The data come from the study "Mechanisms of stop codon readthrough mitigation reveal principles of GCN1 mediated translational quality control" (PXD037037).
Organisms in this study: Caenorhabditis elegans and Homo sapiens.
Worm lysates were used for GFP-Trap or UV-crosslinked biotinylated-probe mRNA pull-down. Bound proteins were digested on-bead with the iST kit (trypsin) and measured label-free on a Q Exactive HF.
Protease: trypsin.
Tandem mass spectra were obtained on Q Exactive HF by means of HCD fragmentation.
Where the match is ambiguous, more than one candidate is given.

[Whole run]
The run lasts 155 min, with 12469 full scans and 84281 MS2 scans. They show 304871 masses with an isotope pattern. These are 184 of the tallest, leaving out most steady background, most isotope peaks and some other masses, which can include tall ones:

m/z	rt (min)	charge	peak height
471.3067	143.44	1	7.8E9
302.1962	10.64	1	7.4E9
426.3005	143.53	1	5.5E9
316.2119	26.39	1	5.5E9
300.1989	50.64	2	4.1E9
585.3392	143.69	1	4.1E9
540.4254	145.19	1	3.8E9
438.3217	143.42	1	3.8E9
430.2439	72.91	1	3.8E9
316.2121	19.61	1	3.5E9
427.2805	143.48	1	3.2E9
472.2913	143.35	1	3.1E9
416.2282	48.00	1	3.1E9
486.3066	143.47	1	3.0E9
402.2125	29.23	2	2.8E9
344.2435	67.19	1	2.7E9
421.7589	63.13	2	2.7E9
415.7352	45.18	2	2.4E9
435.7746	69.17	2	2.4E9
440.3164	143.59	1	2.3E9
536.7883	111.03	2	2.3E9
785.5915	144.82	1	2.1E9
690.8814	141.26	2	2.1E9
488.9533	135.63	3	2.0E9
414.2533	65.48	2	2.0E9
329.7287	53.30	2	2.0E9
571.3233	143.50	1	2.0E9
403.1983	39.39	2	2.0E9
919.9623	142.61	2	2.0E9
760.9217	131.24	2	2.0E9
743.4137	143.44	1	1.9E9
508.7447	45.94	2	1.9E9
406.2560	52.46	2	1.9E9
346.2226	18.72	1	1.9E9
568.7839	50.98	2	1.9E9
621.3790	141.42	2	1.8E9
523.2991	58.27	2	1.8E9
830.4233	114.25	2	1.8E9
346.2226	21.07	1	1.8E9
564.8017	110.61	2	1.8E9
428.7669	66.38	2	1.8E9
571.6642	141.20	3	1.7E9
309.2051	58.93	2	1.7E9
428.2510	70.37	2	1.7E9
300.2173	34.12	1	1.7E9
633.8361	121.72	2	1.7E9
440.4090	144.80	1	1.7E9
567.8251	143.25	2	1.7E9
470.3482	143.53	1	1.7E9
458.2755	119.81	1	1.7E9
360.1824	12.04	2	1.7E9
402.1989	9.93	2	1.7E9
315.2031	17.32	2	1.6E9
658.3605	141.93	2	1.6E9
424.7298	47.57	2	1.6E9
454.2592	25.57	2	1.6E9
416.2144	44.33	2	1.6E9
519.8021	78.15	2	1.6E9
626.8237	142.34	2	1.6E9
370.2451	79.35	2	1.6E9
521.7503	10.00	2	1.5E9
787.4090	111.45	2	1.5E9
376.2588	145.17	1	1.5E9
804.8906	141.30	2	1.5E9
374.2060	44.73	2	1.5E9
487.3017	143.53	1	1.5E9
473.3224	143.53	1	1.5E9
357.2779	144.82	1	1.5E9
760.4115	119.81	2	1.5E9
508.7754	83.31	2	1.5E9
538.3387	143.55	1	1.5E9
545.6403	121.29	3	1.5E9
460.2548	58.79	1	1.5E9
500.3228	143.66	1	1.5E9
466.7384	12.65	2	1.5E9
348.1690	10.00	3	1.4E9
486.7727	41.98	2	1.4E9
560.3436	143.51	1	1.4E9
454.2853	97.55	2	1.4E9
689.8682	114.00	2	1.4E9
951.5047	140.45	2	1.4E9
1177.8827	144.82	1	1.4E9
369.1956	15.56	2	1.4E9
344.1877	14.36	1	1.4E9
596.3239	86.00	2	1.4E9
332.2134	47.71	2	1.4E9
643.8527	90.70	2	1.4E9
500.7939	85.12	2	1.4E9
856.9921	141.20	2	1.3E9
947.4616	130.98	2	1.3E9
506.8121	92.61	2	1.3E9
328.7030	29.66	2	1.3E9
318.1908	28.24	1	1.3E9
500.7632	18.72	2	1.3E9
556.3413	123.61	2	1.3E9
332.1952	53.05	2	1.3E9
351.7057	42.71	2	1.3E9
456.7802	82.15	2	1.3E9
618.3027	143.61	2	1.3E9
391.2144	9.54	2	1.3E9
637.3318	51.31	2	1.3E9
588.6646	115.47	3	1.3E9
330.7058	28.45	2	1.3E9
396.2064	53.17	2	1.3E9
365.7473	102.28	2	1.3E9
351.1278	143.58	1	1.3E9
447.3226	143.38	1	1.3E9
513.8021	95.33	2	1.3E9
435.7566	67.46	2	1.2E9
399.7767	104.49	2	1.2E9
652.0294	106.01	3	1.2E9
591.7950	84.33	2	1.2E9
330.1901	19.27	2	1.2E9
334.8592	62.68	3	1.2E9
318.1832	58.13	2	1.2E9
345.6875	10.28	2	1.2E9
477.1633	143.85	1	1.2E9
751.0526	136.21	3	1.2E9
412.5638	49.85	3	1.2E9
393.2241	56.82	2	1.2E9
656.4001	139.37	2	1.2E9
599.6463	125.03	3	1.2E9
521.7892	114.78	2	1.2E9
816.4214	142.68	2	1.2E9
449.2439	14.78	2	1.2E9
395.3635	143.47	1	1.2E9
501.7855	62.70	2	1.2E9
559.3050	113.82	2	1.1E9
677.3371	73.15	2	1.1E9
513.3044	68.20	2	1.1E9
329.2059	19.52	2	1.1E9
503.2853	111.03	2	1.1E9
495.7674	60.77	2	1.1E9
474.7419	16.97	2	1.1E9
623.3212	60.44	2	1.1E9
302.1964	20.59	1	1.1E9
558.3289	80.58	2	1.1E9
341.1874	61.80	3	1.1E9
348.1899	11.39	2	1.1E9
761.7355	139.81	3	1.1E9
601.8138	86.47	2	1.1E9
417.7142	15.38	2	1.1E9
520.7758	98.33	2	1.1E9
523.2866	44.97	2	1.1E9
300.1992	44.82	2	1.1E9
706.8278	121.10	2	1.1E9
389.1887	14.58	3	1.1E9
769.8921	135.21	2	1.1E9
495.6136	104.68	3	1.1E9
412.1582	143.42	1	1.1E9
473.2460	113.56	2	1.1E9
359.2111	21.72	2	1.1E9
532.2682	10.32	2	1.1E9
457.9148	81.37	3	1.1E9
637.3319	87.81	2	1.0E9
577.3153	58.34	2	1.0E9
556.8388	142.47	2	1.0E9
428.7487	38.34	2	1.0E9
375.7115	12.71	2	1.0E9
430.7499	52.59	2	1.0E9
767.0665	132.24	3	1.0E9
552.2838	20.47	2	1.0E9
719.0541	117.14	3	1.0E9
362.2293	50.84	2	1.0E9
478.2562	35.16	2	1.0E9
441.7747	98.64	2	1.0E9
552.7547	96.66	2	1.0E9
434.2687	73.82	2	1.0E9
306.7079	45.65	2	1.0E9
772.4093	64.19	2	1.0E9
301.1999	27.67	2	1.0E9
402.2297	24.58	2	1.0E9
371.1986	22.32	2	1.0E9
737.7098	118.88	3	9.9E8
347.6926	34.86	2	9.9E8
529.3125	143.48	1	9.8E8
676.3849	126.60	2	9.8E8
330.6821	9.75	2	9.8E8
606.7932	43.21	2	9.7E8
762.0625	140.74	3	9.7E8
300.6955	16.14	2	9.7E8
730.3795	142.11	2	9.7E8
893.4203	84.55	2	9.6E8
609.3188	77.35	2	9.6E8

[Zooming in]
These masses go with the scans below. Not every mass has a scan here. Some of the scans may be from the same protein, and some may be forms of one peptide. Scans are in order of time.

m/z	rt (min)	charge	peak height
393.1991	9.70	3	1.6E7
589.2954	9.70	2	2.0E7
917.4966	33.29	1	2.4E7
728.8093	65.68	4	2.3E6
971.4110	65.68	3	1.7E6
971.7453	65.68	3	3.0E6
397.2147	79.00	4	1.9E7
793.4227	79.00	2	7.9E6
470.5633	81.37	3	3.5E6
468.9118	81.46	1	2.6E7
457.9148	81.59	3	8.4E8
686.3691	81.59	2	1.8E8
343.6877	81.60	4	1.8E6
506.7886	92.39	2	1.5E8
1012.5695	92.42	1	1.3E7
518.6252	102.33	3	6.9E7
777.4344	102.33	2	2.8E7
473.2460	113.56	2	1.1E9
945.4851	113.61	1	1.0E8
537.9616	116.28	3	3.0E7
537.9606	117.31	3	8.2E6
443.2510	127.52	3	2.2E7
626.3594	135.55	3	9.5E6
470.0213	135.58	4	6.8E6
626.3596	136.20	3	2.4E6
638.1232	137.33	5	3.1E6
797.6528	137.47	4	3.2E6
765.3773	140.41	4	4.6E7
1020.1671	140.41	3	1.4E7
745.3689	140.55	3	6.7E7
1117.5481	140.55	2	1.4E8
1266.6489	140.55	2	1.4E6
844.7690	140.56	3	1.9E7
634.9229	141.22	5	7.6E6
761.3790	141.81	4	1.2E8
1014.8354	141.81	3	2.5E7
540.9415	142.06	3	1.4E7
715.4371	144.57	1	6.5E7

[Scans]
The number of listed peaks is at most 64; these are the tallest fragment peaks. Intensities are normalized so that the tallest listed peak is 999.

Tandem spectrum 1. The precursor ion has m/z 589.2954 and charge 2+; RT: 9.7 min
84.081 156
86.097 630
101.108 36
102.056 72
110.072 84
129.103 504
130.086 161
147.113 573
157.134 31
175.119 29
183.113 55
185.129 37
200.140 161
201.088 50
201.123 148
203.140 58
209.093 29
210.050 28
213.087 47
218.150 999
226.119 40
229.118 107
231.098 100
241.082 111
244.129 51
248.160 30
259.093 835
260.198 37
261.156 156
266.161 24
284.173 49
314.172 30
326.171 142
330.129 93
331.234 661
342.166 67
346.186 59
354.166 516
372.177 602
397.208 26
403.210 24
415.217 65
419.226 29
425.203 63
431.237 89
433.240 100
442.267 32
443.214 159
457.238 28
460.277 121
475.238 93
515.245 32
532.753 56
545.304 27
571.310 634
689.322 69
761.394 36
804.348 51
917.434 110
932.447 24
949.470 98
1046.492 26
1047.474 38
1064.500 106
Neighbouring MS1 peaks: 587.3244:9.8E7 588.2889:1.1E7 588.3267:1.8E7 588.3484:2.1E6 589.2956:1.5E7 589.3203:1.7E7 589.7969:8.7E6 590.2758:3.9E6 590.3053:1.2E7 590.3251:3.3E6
Matched peaks:
147.113 → y1 +K
261.156 → y2 +N
761.394 → y7
949.470 → y9 +ST
475.238 → y9^2
1064.500 → y10 +D
532.753 → y10^2
229.118 → b2 +ID
917.434 → b9
129.103 → y1-18
130.086 → y1-17
244.129 → y2-17
932.447 → y9-17
1046.492 → y10-18
1047.474 → y10-17
201.123 → a2
84.081 → imm K-17
86.097 → imm L/I
101.108 → imm K
ID: IDSTTRAGDNK
Assignment confidence: high
Alternatives: none in contention
Protein: Probable voltage-dependent anion-selective channel (vdac-1, Q21752)

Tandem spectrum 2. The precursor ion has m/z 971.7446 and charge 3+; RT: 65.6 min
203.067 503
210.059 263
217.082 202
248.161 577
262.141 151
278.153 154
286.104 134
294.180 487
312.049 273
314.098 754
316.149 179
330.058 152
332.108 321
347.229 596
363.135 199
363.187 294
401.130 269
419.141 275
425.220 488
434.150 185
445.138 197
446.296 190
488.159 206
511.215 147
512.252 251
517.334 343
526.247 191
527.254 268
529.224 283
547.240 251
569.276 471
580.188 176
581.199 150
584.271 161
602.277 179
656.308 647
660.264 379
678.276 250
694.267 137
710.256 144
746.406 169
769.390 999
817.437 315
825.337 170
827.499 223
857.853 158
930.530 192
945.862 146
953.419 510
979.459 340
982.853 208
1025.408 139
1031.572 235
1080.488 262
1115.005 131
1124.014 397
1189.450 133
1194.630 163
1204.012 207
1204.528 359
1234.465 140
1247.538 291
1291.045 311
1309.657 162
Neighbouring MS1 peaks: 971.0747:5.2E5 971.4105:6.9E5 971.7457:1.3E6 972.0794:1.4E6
Matched peaks:
248.161 → y2 +TK
347.229 → y3 +V
446.296 → y4 +V
517.334 → y5 +A
746.406 → y7 +ND
817.437 → y8 +A
930.530 → y9 +L
1031.572 → y10 +T
1194.630 → y11 +Y
1309.657 → y12 +D
979.459 → y18^2
1080.488 → y20^2 +SD
1124.014 → y21^2 +S
1204.012 → y22^2 +C[Carbamidomethyl]
1247.538 → y23^2 +S
1291.045 → y24^2 +S
203.067 → b2 +DS
332.108 → b3 +E
419.141 → b4 +S
1115.005 → y21-18^2
314.098 → b3-18
401.130 → b4-18
488.159 → b5-18
982.853 → b18-18^2
1189.450 → b22-18^2
217.082 → internal-SE
ID: DSESSC[Carbamidomethyl]SSDGSHTHEDYTLANDAVVTK as its M+1 isotope
Assignment confidence: high
Alternatives: none in contention
Protein: Peptidase M24 domain-containing protein (CELE_W08E12.7, Q9N5B3)

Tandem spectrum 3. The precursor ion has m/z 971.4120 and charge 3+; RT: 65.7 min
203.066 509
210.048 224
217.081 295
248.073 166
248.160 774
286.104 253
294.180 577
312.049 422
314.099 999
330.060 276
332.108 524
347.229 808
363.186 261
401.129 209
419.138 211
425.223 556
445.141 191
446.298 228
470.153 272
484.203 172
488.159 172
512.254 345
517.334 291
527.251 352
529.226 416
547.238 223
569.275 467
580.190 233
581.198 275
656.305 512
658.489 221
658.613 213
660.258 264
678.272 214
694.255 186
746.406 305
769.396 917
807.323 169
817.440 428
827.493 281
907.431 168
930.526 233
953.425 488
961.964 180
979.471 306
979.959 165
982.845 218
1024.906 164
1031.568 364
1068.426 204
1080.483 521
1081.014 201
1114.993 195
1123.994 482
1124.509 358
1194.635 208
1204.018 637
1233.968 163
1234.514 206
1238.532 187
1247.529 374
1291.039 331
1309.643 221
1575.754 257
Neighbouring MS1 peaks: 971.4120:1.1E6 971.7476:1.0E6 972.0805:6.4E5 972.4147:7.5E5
Matched peaks:
248.160 → y2 +TK
347.229 → y3 +V
446.298 → y4 +V
517.334 → y5 +A
746.406 → y7 +ND
817.440 → y8 +A
930.526 → y9 +L
1031.568 → y10 +T
1194.635 → y11 +Y
1309.643 → y12 +D
1575.754 → y14 +HE
907.431 → y16^2 +HT
979.471 → y18^2 +GS
1080.483 → y20^2 +SD
1123.994 → y21^2 +S
1204.018 → y22^2 +C[Carbamidomethyl]
1247.529 → y23^2 +S
1291.039 → y24^2 +S
203.066 → b2 +DS
332.108 → b3 +E
419.138 → b4 +S
1233.968 → b23^2
1114.993 → y21-18^2
1238.532 → y23-18^2
314.099 → b3-18
401.129 → b4-18
488.159 → b5-18
982.845 → b18-18^2
217.081 → internal-SE
ID: DSESSC[Carbamidomethyl]SSDGSHTHEDYTLANDAVVTK
Assignment confidence: high
Alternatives: none in contention
Protein: Peptidase M24 domain-containing protein (CELE_W08E12.7, Q9N5B3)

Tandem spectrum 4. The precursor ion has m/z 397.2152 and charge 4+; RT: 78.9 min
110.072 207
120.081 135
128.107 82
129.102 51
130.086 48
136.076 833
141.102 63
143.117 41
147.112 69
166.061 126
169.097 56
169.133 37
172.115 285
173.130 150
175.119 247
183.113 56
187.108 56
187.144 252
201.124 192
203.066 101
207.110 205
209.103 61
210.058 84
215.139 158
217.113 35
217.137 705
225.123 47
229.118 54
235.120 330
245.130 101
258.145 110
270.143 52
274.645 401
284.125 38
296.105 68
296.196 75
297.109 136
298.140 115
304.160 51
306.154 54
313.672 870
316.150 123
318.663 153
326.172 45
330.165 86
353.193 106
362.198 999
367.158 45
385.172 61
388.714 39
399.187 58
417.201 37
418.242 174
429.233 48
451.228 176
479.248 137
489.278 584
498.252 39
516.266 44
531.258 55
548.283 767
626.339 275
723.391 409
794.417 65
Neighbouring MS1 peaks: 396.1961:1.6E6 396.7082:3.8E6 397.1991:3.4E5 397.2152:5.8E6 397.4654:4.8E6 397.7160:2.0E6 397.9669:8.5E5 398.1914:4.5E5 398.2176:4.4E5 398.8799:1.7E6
Matched peaks:
175.119 → y1 +R
418.242 → y3 +GK[Carboxymethyl]
489.278 → y4 +A
626.339 → y5 +H
313.672 → y5^2
723.391 → y6 +P
362.198 → y6^2
479.248 → y8^2 +YA
201.124 → b2 +VT
429.233 → b4 +LD
516.266 → b5 +S
183.113 → b2-18
296.196 → b3-18
498.252 → b5-18
173.130 → a2
141.102 → internal-AP-28
169.097 → internal-AP
187.144 → internal-TL-28
203.066 → internal-DS
209.103 → internal-HA
215.139 → internal-TL
229.118 → internal-LD
235.120 → internal-PH
298.140 → internal-LDS-18
306.154 → internal-APH
316.150 → internal-LDS
330.165 → internal-TLD
417.201 → internal-TLDS
110.072 → imm H
136.076 → imm Y
ID: VTLDSLYAPHAGK[Carboxymethyl]R
Assignment confidence: medium
Alternatives: none in contention
Protein: Probable voltage-dependent anion-selective channel (vdac-1, Q21752), if the peptide is right

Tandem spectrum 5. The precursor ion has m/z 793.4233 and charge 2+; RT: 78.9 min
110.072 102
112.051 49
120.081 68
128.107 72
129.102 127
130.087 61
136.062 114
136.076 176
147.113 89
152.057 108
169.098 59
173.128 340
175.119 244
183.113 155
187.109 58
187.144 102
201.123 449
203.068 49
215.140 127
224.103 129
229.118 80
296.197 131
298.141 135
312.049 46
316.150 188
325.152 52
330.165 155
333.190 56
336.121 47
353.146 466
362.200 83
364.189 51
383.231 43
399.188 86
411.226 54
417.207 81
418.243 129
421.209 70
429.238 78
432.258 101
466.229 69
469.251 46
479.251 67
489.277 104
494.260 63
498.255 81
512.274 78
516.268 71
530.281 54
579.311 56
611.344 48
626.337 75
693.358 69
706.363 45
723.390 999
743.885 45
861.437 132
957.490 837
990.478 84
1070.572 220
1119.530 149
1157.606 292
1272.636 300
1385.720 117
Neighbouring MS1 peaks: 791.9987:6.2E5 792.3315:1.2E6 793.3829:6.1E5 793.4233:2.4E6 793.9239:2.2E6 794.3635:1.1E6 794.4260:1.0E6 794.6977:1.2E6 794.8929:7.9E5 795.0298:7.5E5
Matched peaks:
175.119 → y1 +R
418.243 → y3 +GK[Carboxymethyl]
489.277 → y4 +A
626.337 → y5 +H
723.390 → y6 +P
957.490 → y8 +YA
479.251 → y8^2
1070.572 → y9 +L
1157.606 → y10 +S
579.311 → y10^2
1272.636 → y11 +D
1385.720 → y12 +L
693.358 → y12^2
743.885 → y13^2 +T
201.123 → b2 +VT
429.238 → b4 +LD
516.268 → b5 +S
706.363 → b13^2
183.113 → b2-18
296.197 → b3-18
411.226 → b4-18
498.255 → b5-18
611.344 → b6-18
173.128 → a2
169.098 → internal-AP
187.144 → internal-TL-28
203.068 → internal-DS
215.140 → internal-TL
229.118 → internal-LD
298.141 → internal-LDS-18
316.150 → internal-LDS
330.165 → internal-TLD
364.189 → internal-SLY
110.072 → imm H
136.076 → imm Y
ID: VTLDSLYAPHAGK[Carboxymethyl]R
Assignment confidence: medium
Alternatives: none in contention
Protein: Probable voltage-dependent anion-selective channel (vdac-1, Q21752), if the peptide is right

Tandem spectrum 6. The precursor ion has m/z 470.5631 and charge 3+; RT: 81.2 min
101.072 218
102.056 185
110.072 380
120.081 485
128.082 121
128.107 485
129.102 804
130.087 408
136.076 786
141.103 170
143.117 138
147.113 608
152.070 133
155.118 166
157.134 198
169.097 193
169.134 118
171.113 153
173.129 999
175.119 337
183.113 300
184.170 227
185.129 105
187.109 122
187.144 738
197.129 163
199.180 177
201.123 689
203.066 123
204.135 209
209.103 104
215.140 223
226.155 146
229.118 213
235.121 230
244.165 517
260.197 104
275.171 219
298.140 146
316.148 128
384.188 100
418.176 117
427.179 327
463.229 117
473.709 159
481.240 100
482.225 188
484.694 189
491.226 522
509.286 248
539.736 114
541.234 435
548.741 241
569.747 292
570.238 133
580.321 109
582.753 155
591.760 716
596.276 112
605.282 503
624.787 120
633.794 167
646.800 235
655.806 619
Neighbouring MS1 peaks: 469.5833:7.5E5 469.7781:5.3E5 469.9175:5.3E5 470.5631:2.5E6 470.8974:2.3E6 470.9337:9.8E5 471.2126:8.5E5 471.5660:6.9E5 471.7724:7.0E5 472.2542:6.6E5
Matched peaks:
147.113 → y1 +K
204.135 → y2 +G
275.171 → y3 +A
509.286 → y5 +PH
580.321 → y6 +A
548.741 → y10^2
605.282 → y11^2 +L
655.806 → y12^2 +T
201.123 → b2 +VT
129.102 → y1-18
130.087 → y1-17
187.109 → y2-17
539.736 → y10-18^2
596.276 → y11-18^2
646.800 → y12-18^2
183.113 → b2-18
173.129 → a2
110.072 → imm H
136.076 → imm Y
ID: VTLDSLYAPHAGK with a calcium ion in place of two protons (+37.947 Da); the site is not settled
Assignment confidence: fairly high
Alternatives: none in contention
Protein: Probable voltage-dependent anion-selective channel (vdac-1, Q21752)

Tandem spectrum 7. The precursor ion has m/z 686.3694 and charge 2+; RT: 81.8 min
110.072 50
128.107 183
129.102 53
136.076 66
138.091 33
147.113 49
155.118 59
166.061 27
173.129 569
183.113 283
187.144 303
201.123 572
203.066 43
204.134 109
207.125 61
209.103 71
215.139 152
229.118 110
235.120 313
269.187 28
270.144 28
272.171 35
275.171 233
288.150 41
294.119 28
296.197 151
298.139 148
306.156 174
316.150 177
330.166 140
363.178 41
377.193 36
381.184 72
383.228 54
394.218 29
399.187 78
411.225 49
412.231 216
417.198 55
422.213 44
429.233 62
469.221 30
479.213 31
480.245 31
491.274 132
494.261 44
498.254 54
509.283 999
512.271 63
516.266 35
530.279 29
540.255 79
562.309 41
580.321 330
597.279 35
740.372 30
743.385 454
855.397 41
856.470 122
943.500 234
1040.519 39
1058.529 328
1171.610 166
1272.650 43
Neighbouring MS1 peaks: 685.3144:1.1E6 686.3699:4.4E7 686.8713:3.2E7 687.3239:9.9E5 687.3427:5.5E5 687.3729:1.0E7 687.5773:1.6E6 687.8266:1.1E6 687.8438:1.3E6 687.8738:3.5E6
Compared with scan 6, the neutral mass is about 37.94 Da lighter. Shared peaks include scan 6's b2, y1, y2, y3, y5 and y6.
Matched peaks:
147.113 → y1 +K
204.134 → y2 +G
275.171 → y3 +A
412.231 → y4 +H
509.283 → y5 +P
580.321 → y6 +A
743.385 → y7 +Y
856.470 → y8 +L
943.500 → y9 +S
1058.529 → y10 +D
1171.610 → y11 +L
1272.650 → y12 +T
201.123 → b2 +VT
429.233 → b4 +LD
516.266 → b5 +S
129.102 → y1-18
394.218 → y4-18
1040.519 → y10-18
183.113 → b2-18
296.197 → b3-18
411.225 → b4-18
498.254 → b5-18
173.129 → a2
187.144 → internal-TL-28
203.066 → internal-DS
207.125 → internal-PH-28
209.103 → internal-HA
215.139 → internal-TL
229.118 → internal-LD
235.120 → internal-PH
298.139 → internal-LDS-18
306.156 → internal-APH
316.150 → internal-LDS
330.166 → internal-TLD
363.178 → internal-PHAG
377.193 → internal-APHA
417.198 → internal-TLDS
469.221 → internal-YAPH
479.213 → internal-DSLY
110.072 → imm H
136.076 → imm Y
ID: VTLDSLYAPHAGK
Assignment confidence: high
Alternatives: none in contention
Protein: Probable voltage-dependent anion-selective channel (vdac-1, Q21752)

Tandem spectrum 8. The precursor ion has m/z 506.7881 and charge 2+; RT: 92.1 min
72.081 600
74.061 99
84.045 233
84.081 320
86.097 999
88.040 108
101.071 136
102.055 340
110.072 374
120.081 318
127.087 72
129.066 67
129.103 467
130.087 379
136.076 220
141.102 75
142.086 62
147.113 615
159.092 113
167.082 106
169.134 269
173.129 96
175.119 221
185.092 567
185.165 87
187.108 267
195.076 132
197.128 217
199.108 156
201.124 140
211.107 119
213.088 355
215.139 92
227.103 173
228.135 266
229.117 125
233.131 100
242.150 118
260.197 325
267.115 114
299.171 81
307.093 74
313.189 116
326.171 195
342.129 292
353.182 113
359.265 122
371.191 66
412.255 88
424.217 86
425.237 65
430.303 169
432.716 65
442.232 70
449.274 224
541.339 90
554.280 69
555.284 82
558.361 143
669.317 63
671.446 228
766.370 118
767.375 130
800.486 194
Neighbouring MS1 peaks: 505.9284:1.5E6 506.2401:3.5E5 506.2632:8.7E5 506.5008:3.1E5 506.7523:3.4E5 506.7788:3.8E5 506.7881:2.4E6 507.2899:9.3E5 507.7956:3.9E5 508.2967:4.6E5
Matched peaks:
147.113 → y1 +K
260.197 → y2 +L
359.265 → y3 +V
430.303 → y4 +A
558.361 → y5 +Q
671.446 → y6 +L
800.486 → y7 +E
449.274 → y8^2 +P
213.088 → b2 +DP
342.129 → b3 +E
129.103 → y1-18
130.087 → y1-17
541.339 → y5-17
195.076 → b2-18
88.040 → a1
185.092 → a2
199.108 → internal-PE-28
227.103 → internal-PE
242.150 → internal-LQ
299.171 → internal-QAV
313.189 → internal-LQA
353.182 → internal-ELQ-18
371.191 → internal-ELQ
412.255 → internal-LQAV
442.232 → internal-ELQA
72.081 → imm V
84.045 → imm E-18
84.081 → imm K-17
86.097 → imm L/I
101.071 → imm Q
102.055 → imm E
ID: DPELQAVLK
Assignment confidence: high
Alternatives: none in contention
Protein: Peptidase M24 domain-containing protein (CELE_W08E12.7, Q9N5B3)
Apparently also in the isolation window: PVEVEVPPTTYER (3+, m/z 505.93): y1 175.119, b2 197.128, b3 326.171, b4 425.237, b5 554.280, y5 669.317, y6 766.370

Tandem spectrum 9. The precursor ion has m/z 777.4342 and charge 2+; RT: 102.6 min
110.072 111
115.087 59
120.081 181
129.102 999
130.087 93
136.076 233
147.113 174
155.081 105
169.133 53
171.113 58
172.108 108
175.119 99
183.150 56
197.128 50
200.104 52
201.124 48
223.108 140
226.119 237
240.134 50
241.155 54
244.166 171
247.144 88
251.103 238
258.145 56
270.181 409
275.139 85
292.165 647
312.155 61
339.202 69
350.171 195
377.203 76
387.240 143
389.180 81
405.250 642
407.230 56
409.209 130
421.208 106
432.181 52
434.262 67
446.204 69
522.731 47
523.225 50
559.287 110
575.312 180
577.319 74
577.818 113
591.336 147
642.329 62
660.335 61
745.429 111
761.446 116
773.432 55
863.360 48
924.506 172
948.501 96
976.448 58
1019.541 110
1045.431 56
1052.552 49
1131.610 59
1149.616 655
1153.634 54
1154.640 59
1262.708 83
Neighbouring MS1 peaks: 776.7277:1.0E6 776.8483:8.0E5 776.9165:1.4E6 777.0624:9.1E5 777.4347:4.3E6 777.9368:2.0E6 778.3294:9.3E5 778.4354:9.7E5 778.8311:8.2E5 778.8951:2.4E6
Matched peaks:
147.113 → y1 +K
377.203 → y3 +TE
591.336 → y5 +TL
761.446 → y7 +GI
924.506 → y8 +Y
1149.616 → y10 +PQ
575.312 → y10^2
1262.708 → y11 +I
292.165 → b2 +YK
405.250 → b3 +I
129.102 → y1-18
130.087 → y1-17
258.145 → y2-18
1131.610 → y10-18
275.139 → b2-17
387.240 → b3-18
171.113 → internal-GI
226.119 → internal-PQ
339.202 → internal-IPQ
389.180 → internal-PQY
446.204 → internal-PQYG
559.287 → internal-PQYGI
660.335 → internal-PQYGIT
136.076 → imm Y
ID: YKIPQYGITLTEK
Assignment confidence: high
Alternatives: none in contention
Protein: Probable voltage-dependent anion-selective channel (vdac-1, Q21752)

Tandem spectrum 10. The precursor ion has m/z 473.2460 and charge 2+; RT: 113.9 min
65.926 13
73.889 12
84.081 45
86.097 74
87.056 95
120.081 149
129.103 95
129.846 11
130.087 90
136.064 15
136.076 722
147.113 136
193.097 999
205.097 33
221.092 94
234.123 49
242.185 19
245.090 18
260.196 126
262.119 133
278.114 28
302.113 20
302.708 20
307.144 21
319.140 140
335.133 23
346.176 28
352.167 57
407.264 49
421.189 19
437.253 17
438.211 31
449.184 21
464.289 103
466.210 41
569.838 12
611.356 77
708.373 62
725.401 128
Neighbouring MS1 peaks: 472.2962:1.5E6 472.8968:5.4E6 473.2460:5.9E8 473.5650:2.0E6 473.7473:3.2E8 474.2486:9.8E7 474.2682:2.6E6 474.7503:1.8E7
Matched peaks:
147.113 → y1 +K
260.196 → y2 +L
407.264 → y3 +F
464.289 → y4 +G
611.356 → y5 +F
725.401 → y6 +N
221.092 → b2 +GY
335.133 → b3 +N
129.103 → y1-18
130.087 → y1-17
242.185 → y2-18
708.373 → y6-17
193.097 → a2
307.144 → a3
205.097 → internal-FG
234.123 → internal-NF-28
262.119 → internal-NF
278.114 → internal-YN
319.140 → internal-NFG
352.167 → internal-FGF
466.210 → internal-NFGF
84.081 → imm K-17
86.097 → imm L/I
87.056 → imm N
120.081 → imm F
136.076 → imm Y
ID: GYNFGFLK
Assignment confidence: high
Alternatives: none in contention
Protein: Probable voltage-dependent anion-selective channel (vdac-1, Q21752)

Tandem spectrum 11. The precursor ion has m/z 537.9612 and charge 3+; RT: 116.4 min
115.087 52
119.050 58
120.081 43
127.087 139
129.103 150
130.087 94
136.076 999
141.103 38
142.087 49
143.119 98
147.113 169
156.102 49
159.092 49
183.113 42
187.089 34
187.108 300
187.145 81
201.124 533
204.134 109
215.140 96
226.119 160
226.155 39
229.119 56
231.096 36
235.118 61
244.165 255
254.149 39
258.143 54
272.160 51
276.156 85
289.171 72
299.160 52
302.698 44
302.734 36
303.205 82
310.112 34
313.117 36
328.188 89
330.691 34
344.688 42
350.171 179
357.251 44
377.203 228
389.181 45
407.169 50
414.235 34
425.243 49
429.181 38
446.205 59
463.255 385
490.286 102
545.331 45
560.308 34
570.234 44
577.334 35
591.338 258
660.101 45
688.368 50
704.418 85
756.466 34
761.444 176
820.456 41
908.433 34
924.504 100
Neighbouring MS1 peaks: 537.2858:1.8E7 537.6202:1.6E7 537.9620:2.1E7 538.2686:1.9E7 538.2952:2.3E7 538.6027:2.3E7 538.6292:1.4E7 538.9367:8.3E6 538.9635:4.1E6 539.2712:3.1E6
Against scan 9, the neutral mass is about 58.01 Da heavier. Shared peaks include that scan's y1, y3, y5, y7 and y8. Shifted by that mass: that scan's b2 to 350.171, b3 to 463.255.
Matched peaks:
147.113 → y1 +K
276.156 → y2 +E
377.203 → y3 +T
490.286 → y4 +L
591.338 → y5 +T
704.418 → y6 +I
761.444 → y7 +G
924.504 → y8 +Y
350.171 → b2 +YK[Carboxymethyl]
463.255 → b3 +I
560.308 → b4 +P
688.368 → b5 +Q
344.688 → b5^2
129.103 → y1-18
130.087 → y1-17
258.143 → y2-18
187.145 → internal-IT-28
215.140 → internal-IT
226.119 → internal-PQ
231.096 → internal-TE
254.149 → internal-GIT-18
272.160 → internal-GIT
389.181 → internal-PQY
446.205 → internal-PQYG
136.076 → imm Y
ID: YK[Carboxymethyl]IPQYGITLTEK
Assignment confidence: medium
Alternatives: none in contention
Protein: Probable voltage-dependent anion-selective channel (vdac-1, Q21752), if the peptide is right

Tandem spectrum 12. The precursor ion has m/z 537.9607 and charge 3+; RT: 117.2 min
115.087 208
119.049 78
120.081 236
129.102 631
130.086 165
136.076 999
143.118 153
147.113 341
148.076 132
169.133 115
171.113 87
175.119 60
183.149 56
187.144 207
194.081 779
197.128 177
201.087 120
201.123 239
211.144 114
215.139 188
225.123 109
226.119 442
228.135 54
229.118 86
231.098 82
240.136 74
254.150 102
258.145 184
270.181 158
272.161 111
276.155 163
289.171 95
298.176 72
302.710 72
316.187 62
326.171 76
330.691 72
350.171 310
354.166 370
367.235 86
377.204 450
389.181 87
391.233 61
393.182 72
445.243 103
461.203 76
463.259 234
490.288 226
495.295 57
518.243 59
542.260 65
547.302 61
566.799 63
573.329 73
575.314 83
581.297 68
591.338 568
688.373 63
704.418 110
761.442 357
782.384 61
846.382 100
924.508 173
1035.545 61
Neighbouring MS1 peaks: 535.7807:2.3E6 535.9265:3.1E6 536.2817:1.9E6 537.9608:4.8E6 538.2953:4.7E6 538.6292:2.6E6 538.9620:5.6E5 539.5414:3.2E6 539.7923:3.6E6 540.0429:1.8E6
Against scan 9, the neutral mass is about 58.01 Da heavier. The peaks in common include that scan's y1, y3, y5, y7, y8 and y10^2. Shifted by that mass: that scan's b2 to 350.171, b3 to 463.259.
Matched peaks:
147.113 → y1 +K
276.155 → y2 +E
377.204 → y3 +T
490.288 → y4 +L
591.338 → y5 +T
704.418 → y6 +I
761.442 → y7 +G
924.508 → y8 +Y
575.314 → y10^2 +PQ
350.171 → b2 +YK[Carboxymethyl]
463.259 → b3 +I
688.373 → b5 +PQ
129.102 → y1-18
130.086 → y1-17
258.145 → y2-18
573.329 → y5-18
1035.545 → y9-17
566.799 → y10-17^2
445.243 → b3-18
143.118 → internal-GI-28
171.113 → internal-GI
183.149 → internal-IP-28
187.144 → internal-IT-28
197.128 → internal-IT-18
211.144 → internal-IP
215.139 → internal-IT
226.119 → internal-PQ
231.098 → internal-TE
254.150 → internal-GIT-18
272.161 → internal-GIT
298.176 → internal-TLT-18
316.187 → internal-TLT
389.181 → internal-PQY
136.076 → imm Y
ID: YK[Carboxymethyl]IPQYGITLTEK
Assignment confidence: medium
Alternatives: none in contention
Protein: Probable voltage-dependent anion-selective channel (vdac-1, Q21752), if the peptide is right

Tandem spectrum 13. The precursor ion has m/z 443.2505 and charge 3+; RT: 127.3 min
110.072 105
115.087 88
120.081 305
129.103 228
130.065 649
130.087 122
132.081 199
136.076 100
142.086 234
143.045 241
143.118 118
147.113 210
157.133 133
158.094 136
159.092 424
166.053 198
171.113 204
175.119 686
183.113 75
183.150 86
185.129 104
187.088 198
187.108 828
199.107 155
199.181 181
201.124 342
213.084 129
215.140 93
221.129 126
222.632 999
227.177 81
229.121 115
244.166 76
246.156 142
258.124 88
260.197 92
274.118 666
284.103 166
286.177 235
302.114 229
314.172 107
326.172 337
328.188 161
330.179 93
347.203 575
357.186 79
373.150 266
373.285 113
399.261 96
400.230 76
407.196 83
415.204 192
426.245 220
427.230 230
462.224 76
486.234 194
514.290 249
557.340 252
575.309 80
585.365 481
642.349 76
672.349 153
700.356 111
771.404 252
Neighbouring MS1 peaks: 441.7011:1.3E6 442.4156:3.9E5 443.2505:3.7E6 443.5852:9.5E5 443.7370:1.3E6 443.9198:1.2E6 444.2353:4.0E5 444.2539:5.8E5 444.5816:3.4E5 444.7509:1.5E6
Matched peaks:
175.119 → y1 +R
246.156 → y2 +A
347.203 → y3 +T
222.632 → y4^2 +P
557.340 → y5 +L
286.177 → b2 +VK[Carboxymethyl]
399.261 → b3 +L
514.290 → b4 +D
771.404 → b6 +WA
158.094 → y1-17
330.179 → y3-17
426.245 → y4-18
427.230 → y4-17
373.150 → internal-DWA
486.234 → internal-LDWA
159.092 → imm W
ID: VK[Carboxymethyl]LDWALPTAR
Assignment confidence: medium
Alternatives: none in contention
Protein: Probable voltage-dependent anion-selective channel (vdac-1, Q21752), if the peptide is right

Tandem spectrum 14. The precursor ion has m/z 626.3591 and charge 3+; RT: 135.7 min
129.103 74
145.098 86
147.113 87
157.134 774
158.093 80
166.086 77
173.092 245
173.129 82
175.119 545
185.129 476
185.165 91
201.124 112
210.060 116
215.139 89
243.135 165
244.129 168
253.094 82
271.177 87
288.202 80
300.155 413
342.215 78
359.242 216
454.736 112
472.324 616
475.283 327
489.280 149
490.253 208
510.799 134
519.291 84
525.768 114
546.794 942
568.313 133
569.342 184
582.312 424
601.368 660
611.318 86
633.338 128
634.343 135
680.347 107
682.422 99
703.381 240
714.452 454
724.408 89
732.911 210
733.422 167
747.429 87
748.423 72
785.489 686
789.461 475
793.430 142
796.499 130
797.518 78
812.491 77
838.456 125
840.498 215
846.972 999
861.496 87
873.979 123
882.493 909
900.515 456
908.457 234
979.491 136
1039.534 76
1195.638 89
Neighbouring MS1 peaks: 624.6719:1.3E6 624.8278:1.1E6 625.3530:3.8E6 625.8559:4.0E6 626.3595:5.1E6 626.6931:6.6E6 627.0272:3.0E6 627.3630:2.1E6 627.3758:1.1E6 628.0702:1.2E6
Matched peaks:
175.119 → y1 +R
288.202 → y2 +I
359.242 → y3 +A
472.324 → y4 +I
601.368 → y5 +E
714.452 → y6 +L
785.489 → y7 +A
900.515 → y8 +D
519.291 → y9^2 +H
1195.638 → y11 +GT
732.911 → y13^2 +LR
789.461 → y14^2 +L
846.972 → y15^2 +D
882.493 → y16^2 +A
185.129 → b2 +LA
300.155 → b3 +D
682.422 → b6 +LLR
840.498 → b8 +GT
489.280 → b9^2 +H
546.794 → b10^2 +D
582.312 → b11^2 +A
703.381 → b13^2 +LE
158.093 → y1-17
271.177 → y2-17
342.215 → y3-17
724.408 → y13-17^2
838.456 → y15-17^2
873.979 → y16-17^2
157.134 → a2
215.139 → internal-LE-28
243.135 → internal-LE
253.094 → internal-HD
ID: LADLLRGTHDALEIAIR
Assignment confidence: high
Alternatives: none in contention
Protein: Peptidase M24 domain-containing protein (CELE_W08E12.7, Q9N5B3)

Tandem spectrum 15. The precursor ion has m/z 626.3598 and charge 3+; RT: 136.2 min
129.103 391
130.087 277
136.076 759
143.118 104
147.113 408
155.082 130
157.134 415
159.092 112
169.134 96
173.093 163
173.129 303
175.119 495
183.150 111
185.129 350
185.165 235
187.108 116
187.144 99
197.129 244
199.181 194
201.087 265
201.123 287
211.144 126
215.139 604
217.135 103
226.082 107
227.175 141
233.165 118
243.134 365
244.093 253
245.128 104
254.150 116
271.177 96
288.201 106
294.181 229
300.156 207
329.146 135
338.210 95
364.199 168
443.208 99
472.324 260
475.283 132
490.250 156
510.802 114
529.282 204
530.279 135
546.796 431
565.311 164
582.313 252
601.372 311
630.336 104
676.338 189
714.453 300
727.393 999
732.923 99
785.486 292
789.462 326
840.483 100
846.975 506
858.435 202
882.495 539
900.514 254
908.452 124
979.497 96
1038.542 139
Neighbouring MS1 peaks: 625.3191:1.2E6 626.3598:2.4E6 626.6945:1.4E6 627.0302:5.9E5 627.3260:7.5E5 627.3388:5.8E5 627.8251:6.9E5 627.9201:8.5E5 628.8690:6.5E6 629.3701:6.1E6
The same precursor as scan 14 and at about the same time. Shared peaks include that scan's y5, y6, y7, y8, y13^2, y14^2, y15^2 and y16^2.
Matched peaks:
175.119 → y1 +R
288.201 → y2 +I
472.324 → y4 +IA
601.372 → y5 +E
714.453 → y6 +L
785.486 → y7 +A
900.514 → y8 +D
732.923 → y13^2
789.462 → y14^2 +L
846.975 → y15^2 +D
882.495 → y16^2 +A
185.129 → b2 +LA
300.156 → b3 +D
546.796 → b10^2
582.313 → b11^2 +A
271.177 → y2-17
630.336 → b12-17^2
157.134 → a2
ID: LADLLRGTHDALEIAIR
Assignment confidence: high
Alternatives: none in contention
Protein: Peptidase M24 domain-containing protein (CELE_W08E12.7, Q9N5B3)

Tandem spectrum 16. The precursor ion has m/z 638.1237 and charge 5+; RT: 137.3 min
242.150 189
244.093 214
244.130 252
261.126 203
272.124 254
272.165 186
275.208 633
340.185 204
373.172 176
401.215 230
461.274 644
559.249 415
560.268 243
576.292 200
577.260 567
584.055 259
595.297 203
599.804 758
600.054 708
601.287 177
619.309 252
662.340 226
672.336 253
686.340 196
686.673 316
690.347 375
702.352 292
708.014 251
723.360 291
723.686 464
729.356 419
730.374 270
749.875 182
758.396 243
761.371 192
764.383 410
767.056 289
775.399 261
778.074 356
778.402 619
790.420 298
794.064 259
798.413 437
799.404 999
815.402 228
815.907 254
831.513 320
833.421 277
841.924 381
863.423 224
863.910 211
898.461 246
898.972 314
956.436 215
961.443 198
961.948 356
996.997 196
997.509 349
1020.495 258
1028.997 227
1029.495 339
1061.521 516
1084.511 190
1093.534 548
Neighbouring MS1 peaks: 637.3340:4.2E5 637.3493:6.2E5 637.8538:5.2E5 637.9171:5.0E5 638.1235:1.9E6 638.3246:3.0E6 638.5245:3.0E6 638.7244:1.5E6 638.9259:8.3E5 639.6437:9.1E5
Matched peaks:
275.208 → y2 +KK
461.274 → y4 +GE
576.292 → y5 +D
798.413 → y13^2
841.924 → y14^2 +S
898.461 → y15^2 +L
1028.997 → y17^2 +NM[Oxidation]
686.340 → y17^3
1093.534 → y18^2 +E
729.356 → y18^3
767.056 → y19^3 +I
799.404 → y20^3 +P
244.130 → b3 +TAA
373.172 → b4 +E
577.260 → b6 +FG
690.347 → b7 +L
833.421 → y14-17^2
1020.495 → y17-17^2
1084.511 → y18-18^2
559.249 → b6-18
672.336 → b7-18
272.124 → internal-AAE
340.185 → internal-PIE
686.673 → y17^3+i
1029.495 → y17^2+i
ID: TAAEFGLTPIENM[Oxidation]LSHQLERNEIDGEKK
Assignment confidence: high
Alternatives: none in contention
Protein: Peptidase M24 domain-containing protein (CELE_W08E12.7, Q9N5B3)

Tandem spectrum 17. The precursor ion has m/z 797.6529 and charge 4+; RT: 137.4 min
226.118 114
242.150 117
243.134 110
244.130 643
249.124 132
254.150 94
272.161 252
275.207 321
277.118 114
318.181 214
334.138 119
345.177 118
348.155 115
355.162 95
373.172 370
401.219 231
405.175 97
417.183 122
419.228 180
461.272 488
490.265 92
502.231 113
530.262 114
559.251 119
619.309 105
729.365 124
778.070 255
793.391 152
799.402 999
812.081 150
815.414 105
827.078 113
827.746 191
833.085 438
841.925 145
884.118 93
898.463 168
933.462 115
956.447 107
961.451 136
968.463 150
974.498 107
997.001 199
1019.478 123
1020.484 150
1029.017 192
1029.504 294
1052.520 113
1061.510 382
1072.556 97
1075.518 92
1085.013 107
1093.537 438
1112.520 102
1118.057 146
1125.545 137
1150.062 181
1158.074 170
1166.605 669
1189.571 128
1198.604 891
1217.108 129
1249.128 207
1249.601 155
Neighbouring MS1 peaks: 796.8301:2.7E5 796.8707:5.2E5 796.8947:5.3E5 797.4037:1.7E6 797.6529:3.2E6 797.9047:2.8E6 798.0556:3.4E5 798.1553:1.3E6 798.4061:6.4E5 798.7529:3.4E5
Matched peaks:
275.207 → y2 +KK
461.272 → y4 +GE
841.925 → y14^2
898.463 → y15^2 +L
1029.017 → y17^2 +NM[Oxidation]
1093.537 → y18^2 +E
729.365 → y18^3
1150.062 → y19^2 +I
1198.604 → y20^2 +P
799.402 → y20^3
1249.128 → y21^2 +T
833.085 → y21^3
244.130 → b3 +TAA
373.172 → b4 +E
1249.601 → b22^2
1020.484 → y17-17^2
1085.013 → y18-17^2
1166.605 → y20-64^2
1189.571 → y20-18^2
226.118 → b3-18
355.162 → b4-18
502.231 → b5-18
559.251 → b6-18
345.177 → a4
242.150 → internal-QL
243.134 → internal-IE
249.124 → internal-EF-28
254.150 → internal-GLT-18
272.161 → internal-GLT
277.118 → internal-EF
318.181 → internal-FGL
334.138 → internal-EFG
348.155 → internal-AEF
405.175 → internal-AEFG
419.228 → internal-FGLT
ID: TAAEFGLTPIENM[Oxidation]LSHQLERNEIDGEKK as its M+1 isotope
Assignment confidence: fairly high
Alternatives: none in contention
Protein: Peptidase M24 domain-containing protein (CELE_W08E12.7, Q9N5B3)

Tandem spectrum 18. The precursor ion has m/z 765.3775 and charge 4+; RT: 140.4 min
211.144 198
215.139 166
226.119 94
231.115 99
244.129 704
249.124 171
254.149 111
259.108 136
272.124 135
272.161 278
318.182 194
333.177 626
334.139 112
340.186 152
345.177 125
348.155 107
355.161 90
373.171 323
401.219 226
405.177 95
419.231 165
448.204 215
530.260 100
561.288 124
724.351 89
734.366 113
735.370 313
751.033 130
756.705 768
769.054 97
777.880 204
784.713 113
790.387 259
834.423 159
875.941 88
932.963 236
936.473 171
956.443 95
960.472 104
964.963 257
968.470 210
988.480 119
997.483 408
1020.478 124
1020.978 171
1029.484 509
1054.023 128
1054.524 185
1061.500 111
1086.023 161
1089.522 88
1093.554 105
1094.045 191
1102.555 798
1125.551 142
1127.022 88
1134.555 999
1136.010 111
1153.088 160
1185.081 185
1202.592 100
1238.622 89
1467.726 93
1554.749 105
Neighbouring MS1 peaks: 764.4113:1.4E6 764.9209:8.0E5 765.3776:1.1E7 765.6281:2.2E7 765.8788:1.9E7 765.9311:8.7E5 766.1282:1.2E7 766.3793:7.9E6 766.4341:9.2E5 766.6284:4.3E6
Compared with scan 16, the neutral mass is about 128.10 Da lighter. Shared peaks include scan 16's b3 and b4. Shifted by that mass, divided by the ion's charge: that scan's y4 to 333.177 (y3 here), y13^2 to 734.366 (y12^2 here), y14^2 to 777.880 (y13^2 here), y15^2 to 834.423 (y14^2 here), y17^2 to 964.963 (y16^2 here).
Matched peaks:
333.177 → y3 +GEK
448.204 → y4 +D
561.288 → y5 +I
960.472 → y8 +RNE
1089.522 → y9 +E
1202.592 → y10 +L
1467.726 → y12 +HQ
734.366 → y12^2
1554.749 → y13 +S
777.880 → y13^2
834.423 → y14^2 +L
964.963 → y16^2 +NM[Oxidation]
1029.484 → y17^2 +E
1086.023 → y18^2 +I
724.351 → y18^3
1134.555 → y19^2 +P
756.705 → y19^3
244.129 → b3 +TAA
373.171 → b4 +E
1185.081 → b21^2
790.387 → b21^3
932.963 → y16-64^2
956.443 → y16-17^2
997.483 → y17-64^2
1020.478 → y17-18^2
1020.978 → y17-17^2
1054.023 → y18-64^2
1102.555 → y19-64^2
1125.551 → y19-18^2
226.119 → b3-18
355.161 → b4-18
345.177 → a4
211.144 → internal-PI
215.139 → internal-LT
254.149 → internal-GLT-18
272.124 → internal-AAE
272.161 → internal-GLT
318.182 → internal-FGL
334.139 → internal-EFG
340.186 → internal-PIE
348.155 → internal-AEF
405.177 → internal-AEFG
419.231 → internal-FGLT
1054.524 → y18-64^2+i
ID: TAAEFGLTPIENM[Oxidation]LSHQLERNEIDGEK
Assignment confidence: high
Alternatives: none in contention
Protein: Peptidase M24 domain-containing protein (CELE_W08E12.7, Q9N5B3)

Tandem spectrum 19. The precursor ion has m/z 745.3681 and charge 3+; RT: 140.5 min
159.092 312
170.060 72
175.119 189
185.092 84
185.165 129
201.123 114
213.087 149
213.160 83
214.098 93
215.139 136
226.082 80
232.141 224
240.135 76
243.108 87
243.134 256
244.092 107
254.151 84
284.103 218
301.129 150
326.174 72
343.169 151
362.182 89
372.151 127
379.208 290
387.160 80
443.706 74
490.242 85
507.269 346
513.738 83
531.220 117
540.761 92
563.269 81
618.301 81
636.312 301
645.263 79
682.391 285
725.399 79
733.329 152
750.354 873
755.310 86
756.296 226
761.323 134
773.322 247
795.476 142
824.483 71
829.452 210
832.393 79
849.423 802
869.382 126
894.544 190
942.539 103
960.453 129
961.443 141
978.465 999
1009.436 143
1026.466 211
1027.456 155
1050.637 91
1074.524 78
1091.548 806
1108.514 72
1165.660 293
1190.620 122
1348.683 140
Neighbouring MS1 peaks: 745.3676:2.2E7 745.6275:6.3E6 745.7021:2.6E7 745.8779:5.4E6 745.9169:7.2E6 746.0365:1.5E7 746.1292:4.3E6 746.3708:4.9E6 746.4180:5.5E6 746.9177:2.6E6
Matched peaks:
175.119 → y1 +R
232.141 → y2 +G
379.208 → y3 +F
507.269 → y4 +Q
636.312 → y5 +E
750.354 → y6 +N
849.423 → y7 +V
978.465 → y8 +E
1091.548 → y9 +I
1190.620 → y10 +V
1348.683 → y12 +GT
301.129 → b2 +WN
531.220 → b4 +TE
645.263 → b5 +N
773.322 → b6 +Q
362.182 → y3-17
490.242 → y4-17
618.301 → y5-18
733.329 → y6-17
832.393 → y7-17
960.453 → y8-18
961.443 → y8-17
1074.524 → y9-17
284.103 → b2-17
755.310 → b6-18
756.296 → b6-17
869.382 → b7-17
1026.466 → b9-18
1027.456 → b9-17
185.165 → internal-VI-28
201.123 → internal-TV
213.160 → internal-VI
215.139 → internal-IE-28
226.082 → internal-EN-18
243.108 → internal-NQ
243.134 → internal-IE
244.092 → internal-EN
372.151 → internal-ENQ
159.092 → imm W
ID: WNTENQLGTVIEVNEQFGR
Assignment confidence: high
Alternatives: none in contention
Protein: Probable voltage-dependent anion-selective channel (vdac-1, Q21752)

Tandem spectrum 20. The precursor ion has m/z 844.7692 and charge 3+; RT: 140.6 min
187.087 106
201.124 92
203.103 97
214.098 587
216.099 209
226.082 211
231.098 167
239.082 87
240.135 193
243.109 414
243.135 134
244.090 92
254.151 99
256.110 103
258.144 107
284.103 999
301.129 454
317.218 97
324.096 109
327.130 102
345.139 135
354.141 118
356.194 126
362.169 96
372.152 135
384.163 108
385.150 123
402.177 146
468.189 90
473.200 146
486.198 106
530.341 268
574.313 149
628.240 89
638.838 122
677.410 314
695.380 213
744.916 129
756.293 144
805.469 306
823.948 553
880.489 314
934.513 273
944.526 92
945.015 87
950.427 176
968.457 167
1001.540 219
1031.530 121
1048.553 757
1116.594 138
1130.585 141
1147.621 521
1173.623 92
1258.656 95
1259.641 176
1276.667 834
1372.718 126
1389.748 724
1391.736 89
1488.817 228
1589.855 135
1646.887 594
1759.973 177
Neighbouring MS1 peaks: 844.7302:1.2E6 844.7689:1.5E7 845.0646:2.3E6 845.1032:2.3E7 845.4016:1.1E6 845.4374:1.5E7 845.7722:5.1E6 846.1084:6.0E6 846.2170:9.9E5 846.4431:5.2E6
Relative to scan 19, this peptide measures about 298.20 Da heavier. Shared peaks include scan 19's b2. Moved by the same mass: scan 19's y2 to 530.341 (y5 here), y3 to 677.410 (y6 here), y4 to 805.469 (y7 here), y5 to 934.513 (y8 here), y6 to 1048.553 (y9 here).
Matched peaks:
317.218 → y3 +GLK
530.341 → y5 +GR
677.410 → y6 +F
805.469 → y7 +Q
934.513 → y8 +E
1048.553 → y9 +N
1147.621 → y10 +V
574.313 → y10^2
1276.667 → y11 +E
638.838 → y11^2
1389.748 → y12 +I
695.380 → y12^2
1488.817 → y13 +V
744.916 → y13^2
1589.855 → y14 +T
1646.887 → y15 +G
823.948 → y15^2
1759.973 → y16 +L
880.489 → y16^2
944.526 → y17^2 +Q
1001.540 → y18^2 +N
1116.594 → y20^2 +TE
301.129 → b2 +WN
402.177 → b3 +T
1031.530 → y9-17
1258.656 → y11-18
1259.641 → y11-17
1372.718 → y12-17
284.103 → b2-17
384.163 → b3-18
385.150 → b3-17
628.240 → b5-17
756.293 → b6-17
201.124 → internal-TV
203.103 → internal-TE-28
216.099 → internal-NT
231.098 → internal-TE
240.135 → internal-GTV-18
243.109 → internal-NQ
243.135 → internal-IE
258.144 → internal-GTV
327.130 → internal-NTE-18
345.139 → internal-NTE
354.141 → internal-ENQ-18
356.194 → internal-NQL
372.152 → internal-ENQ
473.200 → internal-TENQ
ID: WNTENQLGTVIEVNEQFGRGLK
Assignment confidence: high
Alternatives: none in contention
Protein: Probable voltage-dependent anion-selective channel (vdac-1, Q21752)

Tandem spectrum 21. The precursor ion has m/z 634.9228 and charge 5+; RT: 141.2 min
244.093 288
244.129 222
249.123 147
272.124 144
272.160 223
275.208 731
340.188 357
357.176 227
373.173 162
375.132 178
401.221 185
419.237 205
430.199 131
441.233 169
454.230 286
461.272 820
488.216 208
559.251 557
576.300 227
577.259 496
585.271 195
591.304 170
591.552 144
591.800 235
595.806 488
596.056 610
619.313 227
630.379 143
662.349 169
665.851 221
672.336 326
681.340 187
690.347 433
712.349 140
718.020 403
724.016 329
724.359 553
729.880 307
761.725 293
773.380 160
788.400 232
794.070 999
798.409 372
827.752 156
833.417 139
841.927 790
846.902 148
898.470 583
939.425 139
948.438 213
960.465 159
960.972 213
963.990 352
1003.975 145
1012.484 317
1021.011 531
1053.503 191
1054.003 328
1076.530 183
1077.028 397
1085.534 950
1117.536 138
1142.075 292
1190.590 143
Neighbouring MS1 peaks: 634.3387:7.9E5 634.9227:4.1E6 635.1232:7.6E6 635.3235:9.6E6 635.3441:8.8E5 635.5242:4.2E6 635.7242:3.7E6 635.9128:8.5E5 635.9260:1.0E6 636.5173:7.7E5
Against scan 16, this peptide measures about 16.00 Da lighter. Recurring here: scan 16's b6, b7, y2, y4, y5, y13^2, y14^2 and y15^2. Moved by the same mass, divided by the ion's charge: that scan's y17^2 to 1021.011, y18^2 to 1085.534, y19^3 to 761.725, y20^3 to 794.070.
Matched peaks:
275.208 → y2 +KK
461.272 → y4 +GE
576.300 → y5 +D
665.851 → y11^2
729.880 → y12^2 +Q
798.409 → y13^2 +H
841.927 → y14^2 +S
898.470 → y15^2 +L
963.990 → y16^2 +M
1021.011 → y17^2 +N
1085.534 → y18^2 +E
1142.075 → y19^2 +I
761.725 → y19^3
1190.590 → y20^2 +P
794.070 → y20^3
827.752 → y21^3 +T
244.129 → b3 +TAA
373.173 → b4 +E
577.259 → b6 +FG
690.347 → b7 +L
833.417 → y14-17^2
1076.530 → y18-18^2
1077.028 → y18-17^2
559.251 → b6-18
672.336 → b7-18
773.380 → b8-18
662.349 → a7
244.093 → internal-EN
272.124 → internal-AAE
272.160 → internal-GLT
340.188 → internal-PIE
357.176 → internal-IEN
375.132 → internal-ENM
441.233 → internal-TPIE
454.230 → internal-PIEN
488.216 → internal-IENM
585.271 → internal-PIENM
ID: TAAEFGLTPIENMLSHQLERNEIDGEKK
Assignment confidence: high
Alternatives: none in contention
Protein: Peptidase M24 domain-containing protein (CELE_W08E12.7, Q9N5B3)

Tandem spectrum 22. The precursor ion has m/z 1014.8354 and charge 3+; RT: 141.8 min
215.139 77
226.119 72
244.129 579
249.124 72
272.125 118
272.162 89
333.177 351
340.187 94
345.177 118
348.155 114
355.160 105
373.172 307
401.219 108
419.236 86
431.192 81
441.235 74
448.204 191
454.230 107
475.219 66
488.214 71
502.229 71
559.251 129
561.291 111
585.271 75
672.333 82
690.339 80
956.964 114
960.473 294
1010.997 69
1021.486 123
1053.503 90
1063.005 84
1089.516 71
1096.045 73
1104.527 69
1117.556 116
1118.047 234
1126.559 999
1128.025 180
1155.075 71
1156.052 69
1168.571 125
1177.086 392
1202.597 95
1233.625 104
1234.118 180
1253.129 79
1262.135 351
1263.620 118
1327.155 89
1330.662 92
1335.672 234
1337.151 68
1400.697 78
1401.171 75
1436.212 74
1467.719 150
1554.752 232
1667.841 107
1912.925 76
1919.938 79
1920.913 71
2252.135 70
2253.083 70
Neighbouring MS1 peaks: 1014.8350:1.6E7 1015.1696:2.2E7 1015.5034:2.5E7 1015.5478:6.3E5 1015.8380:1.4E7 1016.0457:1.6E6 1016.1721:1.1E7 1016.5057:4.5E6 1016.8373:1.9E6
Compared with scan 18, the neutral mass is about 16.00 Da lighter. The peaks in common include scan 18's y3, y4, y5, y8, y9, y10, y12 and y13. Shifted by that mass, divided by the ion's charge: that scan's b21^2 to 1177.086, y16^2 to 956.964, y17^2 to 1021.486, y19^2 to 1126.559.
Matched peaks:
333.177 → y3 +GEK
448.204 → y4 +D
561.291 → y5 +I
960.473 → y8 +RNE
1089.516 → y9 +E
1202.597 → y10 +L
1330.662 → y11 +Q
1467.719 → y12 +H
1554.752 → y13 +S
1667.841 → y14 +L
1912.925 → y16 +NM
956.964 → y16^2
1021.486 → y17^2 +E
1126.559 → y19^2 +PI
1233.625 → y21^2 +LT
1262.135 → y22^2 +G
1335.672 → y23^2 +F
244.129 → b3 +TAA
373.172 → b4 +E
690.339 → b7 +FGL
1177.086 → b21^2
1117.556 → y19-18^2
1118.047 → y19-17^2
1253.129 → y22-18^2
1327.155 → y23-17^2
226.119 → b3-18
355.160 → b4-18
502.229 → b5-18
559.251 → b6-18
672.333 → b7-18
1168.571 → b21-17^2
345.177 → a4
215.139 → internal-LT
272.125 → internal-AAE
272.162 → internal-GLT
340.187 → internal-PIE
348.155 → internal-AEF
441.235 → internal-TPIE
454.230 → internal-PIEN
488.214 → internal-IENM
585.271 → internal-PIENM
1234.118 → y21^2+i
ID: TAAEFGLTPIENMLSHQLERNEIDGEK
Assignment confidence: high
Alternatives: none in contention
Protein: Peptidase M24 domain-containing protein (CELE_W08E12.7, Q9N5B3)

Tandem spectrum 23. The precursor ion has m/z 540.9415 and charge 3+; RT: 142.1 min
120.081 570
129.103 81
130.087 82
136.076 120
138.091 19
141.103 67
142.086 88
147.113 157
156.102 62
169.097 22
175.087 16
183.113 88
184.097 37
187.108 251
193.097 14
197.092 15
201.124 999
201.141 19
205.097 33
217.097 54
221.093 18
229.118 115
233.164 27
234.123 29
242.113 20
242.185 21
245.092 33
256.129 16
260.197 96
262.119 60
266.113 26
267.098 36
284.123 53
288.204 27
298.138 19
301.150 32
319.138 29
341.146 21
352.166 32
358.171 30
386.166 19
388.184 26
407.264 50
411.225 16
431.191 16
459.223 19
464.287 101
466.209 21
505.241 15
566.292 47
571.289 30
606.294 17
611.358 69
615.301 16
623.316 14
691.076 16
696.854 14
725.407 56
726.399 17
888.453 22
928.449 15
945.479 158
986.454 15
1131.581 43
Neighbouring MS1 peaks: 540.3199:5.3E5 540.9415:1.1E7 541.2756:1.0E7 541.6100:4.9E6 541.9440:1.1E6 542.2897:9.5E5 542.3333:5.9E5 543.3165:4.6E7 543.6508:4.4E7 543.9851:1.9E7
Against scan 10, the neutral mass is about 675.33 Da heavier. Shared peaks include that scan's y1, y2, y3, y4, y5 and y6.
Matched peaks:
147.113 → y1 +K
260.197 → y2 +L
407.264 → y3 +F
464.287 → y4 +G
611.358 → y5 +F
725.407 → y6 +N
888.453 → y7 +Y
945.479 → y8 +G
1131.581 → y9 +K[Carboxymethyl]
566.292 → y9^2
623.316 → y10^2 +N
696.854 → y11^2 +F
229.118 → b2 +DL
129.103 → y1-18
130.087 → y1-17
242.185 → y2-18
928.449 → y8-17
358.171 → b3-18
201.124 → a2
193.097 → internal-GY-28
205.097 → internal-FG
221.093 → internal-GY
234.123 → internal-FN-28
262.119 → internal-FN
301.150 → internal-NK[Carboxymethyl]
319.138 → internal-NFG
352.166 → internal-FGF
466.209 → internal-NFGF
505.241 → internal-FNK[Carboxymethyl]G
120.081 → imm F
136.076 → imm Y
ID: DLFNK[Carboxymethyl]GYNFGFLK
Assignment confidence: medium
Alternatives: none in contention
Protein: Probable voltage-dependent anion-selective channel (vdac-1, Q21752), if the peptide is right

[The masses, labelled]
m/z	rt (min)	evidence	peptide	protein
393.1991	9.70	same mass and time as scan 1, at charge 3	IDSTTRAGDNK	vdac-1
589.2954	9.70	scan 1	IDSTTRAGDNK	vdac-1
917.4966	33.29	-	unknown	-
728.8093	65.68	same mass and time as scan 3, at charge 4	DSESSC[Carbamidomethyl]SSDGSHTHEDYTLANDAVVTK	Peptidase M24 domain-containing protein (Q9N5B3)
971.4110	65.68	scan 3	DSESSC[Carbamidomethyl]SSDGSHTHEDYTLANDAVVTK	Peptidase M24 domain-containing protein (Q9N5B3)
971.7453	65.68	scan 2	DSESSC[Carbamidomethyl]SSDGSHTHEDYTLANDAVVTK as its M+1 isotope	Peptidase M24 domain-containing protein (Q9N5B3)
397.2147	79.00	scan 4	VTLDSLYAPHAGK[Carboxymethyl]R (uncertain)	vdac-1, if the peptide is right
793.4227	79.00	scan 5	VTLDSLYAPHAGK[Carboxymethyl]R (uncertain)	vdac-1, if the peptide is right
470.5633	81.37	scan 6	VTLDSLYAPHAGK with a calcium ion in place of two protons (+37.947 Da); the site is not settled	vdac-1
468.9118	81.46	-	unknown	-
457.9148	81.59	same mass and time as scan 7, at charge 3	VTLDSLYAPHAGK	vdac-1
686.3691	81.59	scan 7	VTLDSLYAPHAGK	vdac-1
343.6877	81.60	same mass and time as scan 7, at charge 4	VTLDSLYAPHAGK	vdac-1
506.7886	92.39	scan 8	DPELQAVLK	Peptidase M24 domain-containing protein (Q9N5B3)
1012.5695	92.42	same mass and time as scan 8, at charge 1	DPELQAVLK	Peptidase M24 domain-containing protein (Q9N5B3)
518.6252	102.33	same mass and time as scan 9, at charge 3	YKIPQYGITLTEK	vdac-1
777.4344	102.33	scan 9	YKIPQYGITLTEK	vdac-1
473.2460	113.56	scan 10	GYNFGFLK	vdac-1
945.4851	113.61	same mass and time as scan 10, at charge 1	GYNFGFLK	vdac-1
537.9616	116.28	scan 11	YK[Carboxymethyl]IPQYGITLTEK (uncertain)	vdac-1, if the peptide is right
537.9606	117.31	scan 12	YK[Carboxymethyl]IPQYGITLTEK (uncertain)	vdac-1, if the peptide is right
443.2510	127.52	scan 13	VK[Carboxymethyl]LDWALPTAR (uncertain)	vdac-1, if the peptide is right
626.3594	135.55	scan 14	LADLLRGTHDALEIAIR	Peptidase M24 domain-containing protein (Q9N5B3)
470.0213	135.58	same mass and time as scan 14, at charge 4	LADLLRGTHDALEIAIR	Peptidase M24 domain-containing protein (Q9N5B3)
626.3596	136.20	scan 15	LADLLRGTHDALEIAIR	Peptidase M24 domain-containing protein (Q9N5B3)
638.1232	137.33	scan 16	TAAEFGLTPIENM[Oxidation]LSHQLERNEIDGEKK	Peptidase M24 domain-containing protein (Q9N5B3)
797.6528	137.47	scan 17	TAAEFGLTPIENM[Oxidation]LSHQLERNEIDGEKK as its M+1 isotope	Peptidase M24 domain-containing protein (Q9N5B3)
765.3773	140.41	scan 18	TAAEFGLTPIENM[Oxidation]LSHQLERNEIDGEK	Peptidase M24 domain-containing protein (Q9N5B3)
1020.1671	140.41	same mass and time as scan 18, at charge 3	TAAEFGLTPIENM[Oxidation]LSHQLERNEIDGEK	Peptidase M24 domain-containing protein (Q9N5B3)
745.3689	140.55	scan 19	WNTENQLGTVIEVNEQFGR	vdac-1
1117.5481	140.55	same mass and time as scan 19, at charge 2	WNTENQLGTVIEVNEQFGR	vdac-1
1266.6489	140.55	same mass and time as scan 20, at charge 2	WNTENQLGTVIEVNEQFGRGLK	vdac-1
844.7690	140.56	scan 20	WNTENQLGTVIEVNEQFGRGLK	vdac-1
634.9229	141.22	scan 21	TAAEFGLTPIENMLSHQLERNEIDGEKK	Peptidase M24 domain-containing protein (Q9N5B3)
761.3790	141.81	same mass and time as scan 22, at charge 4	TAAEFGLTPIENMLSHQLERNEIDGEK	Peptidase M24 domain-containing protein (Q9N5B3)
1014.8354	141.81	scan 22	TAAEFGLTPIENMLSHQLERNEIDGEK	Peptidase M24 domain-containing protein (Q9N5B3)
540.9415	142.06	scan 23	DLFNK[Carboxymethyl]GYNFGFLK (uncertain)	vdac-1, if the peptide is right
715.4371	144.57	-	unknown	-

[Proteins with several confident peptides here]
- Scans 1, 6, 7, 9, 10, 19 and 20: 6 peptides of Probable voltage-dependent anion-selective channel (vdac-1, Q21752). These scans cover residues 20-38 and 63-110 of its 283 residues. Scans 4, 5, 11, 12, 13 and 23 may belong here too.
- Scans 2, 3, 8, 14, 15, 16, 17, 18, 21 and 22: 5 peptides of Peptidase M24 domain-containing protein (CELE_W08E12.7, Q9N5B3). These scans cover residues 5-31, 150-166, 184-211 and 362-370 of its 391 residues.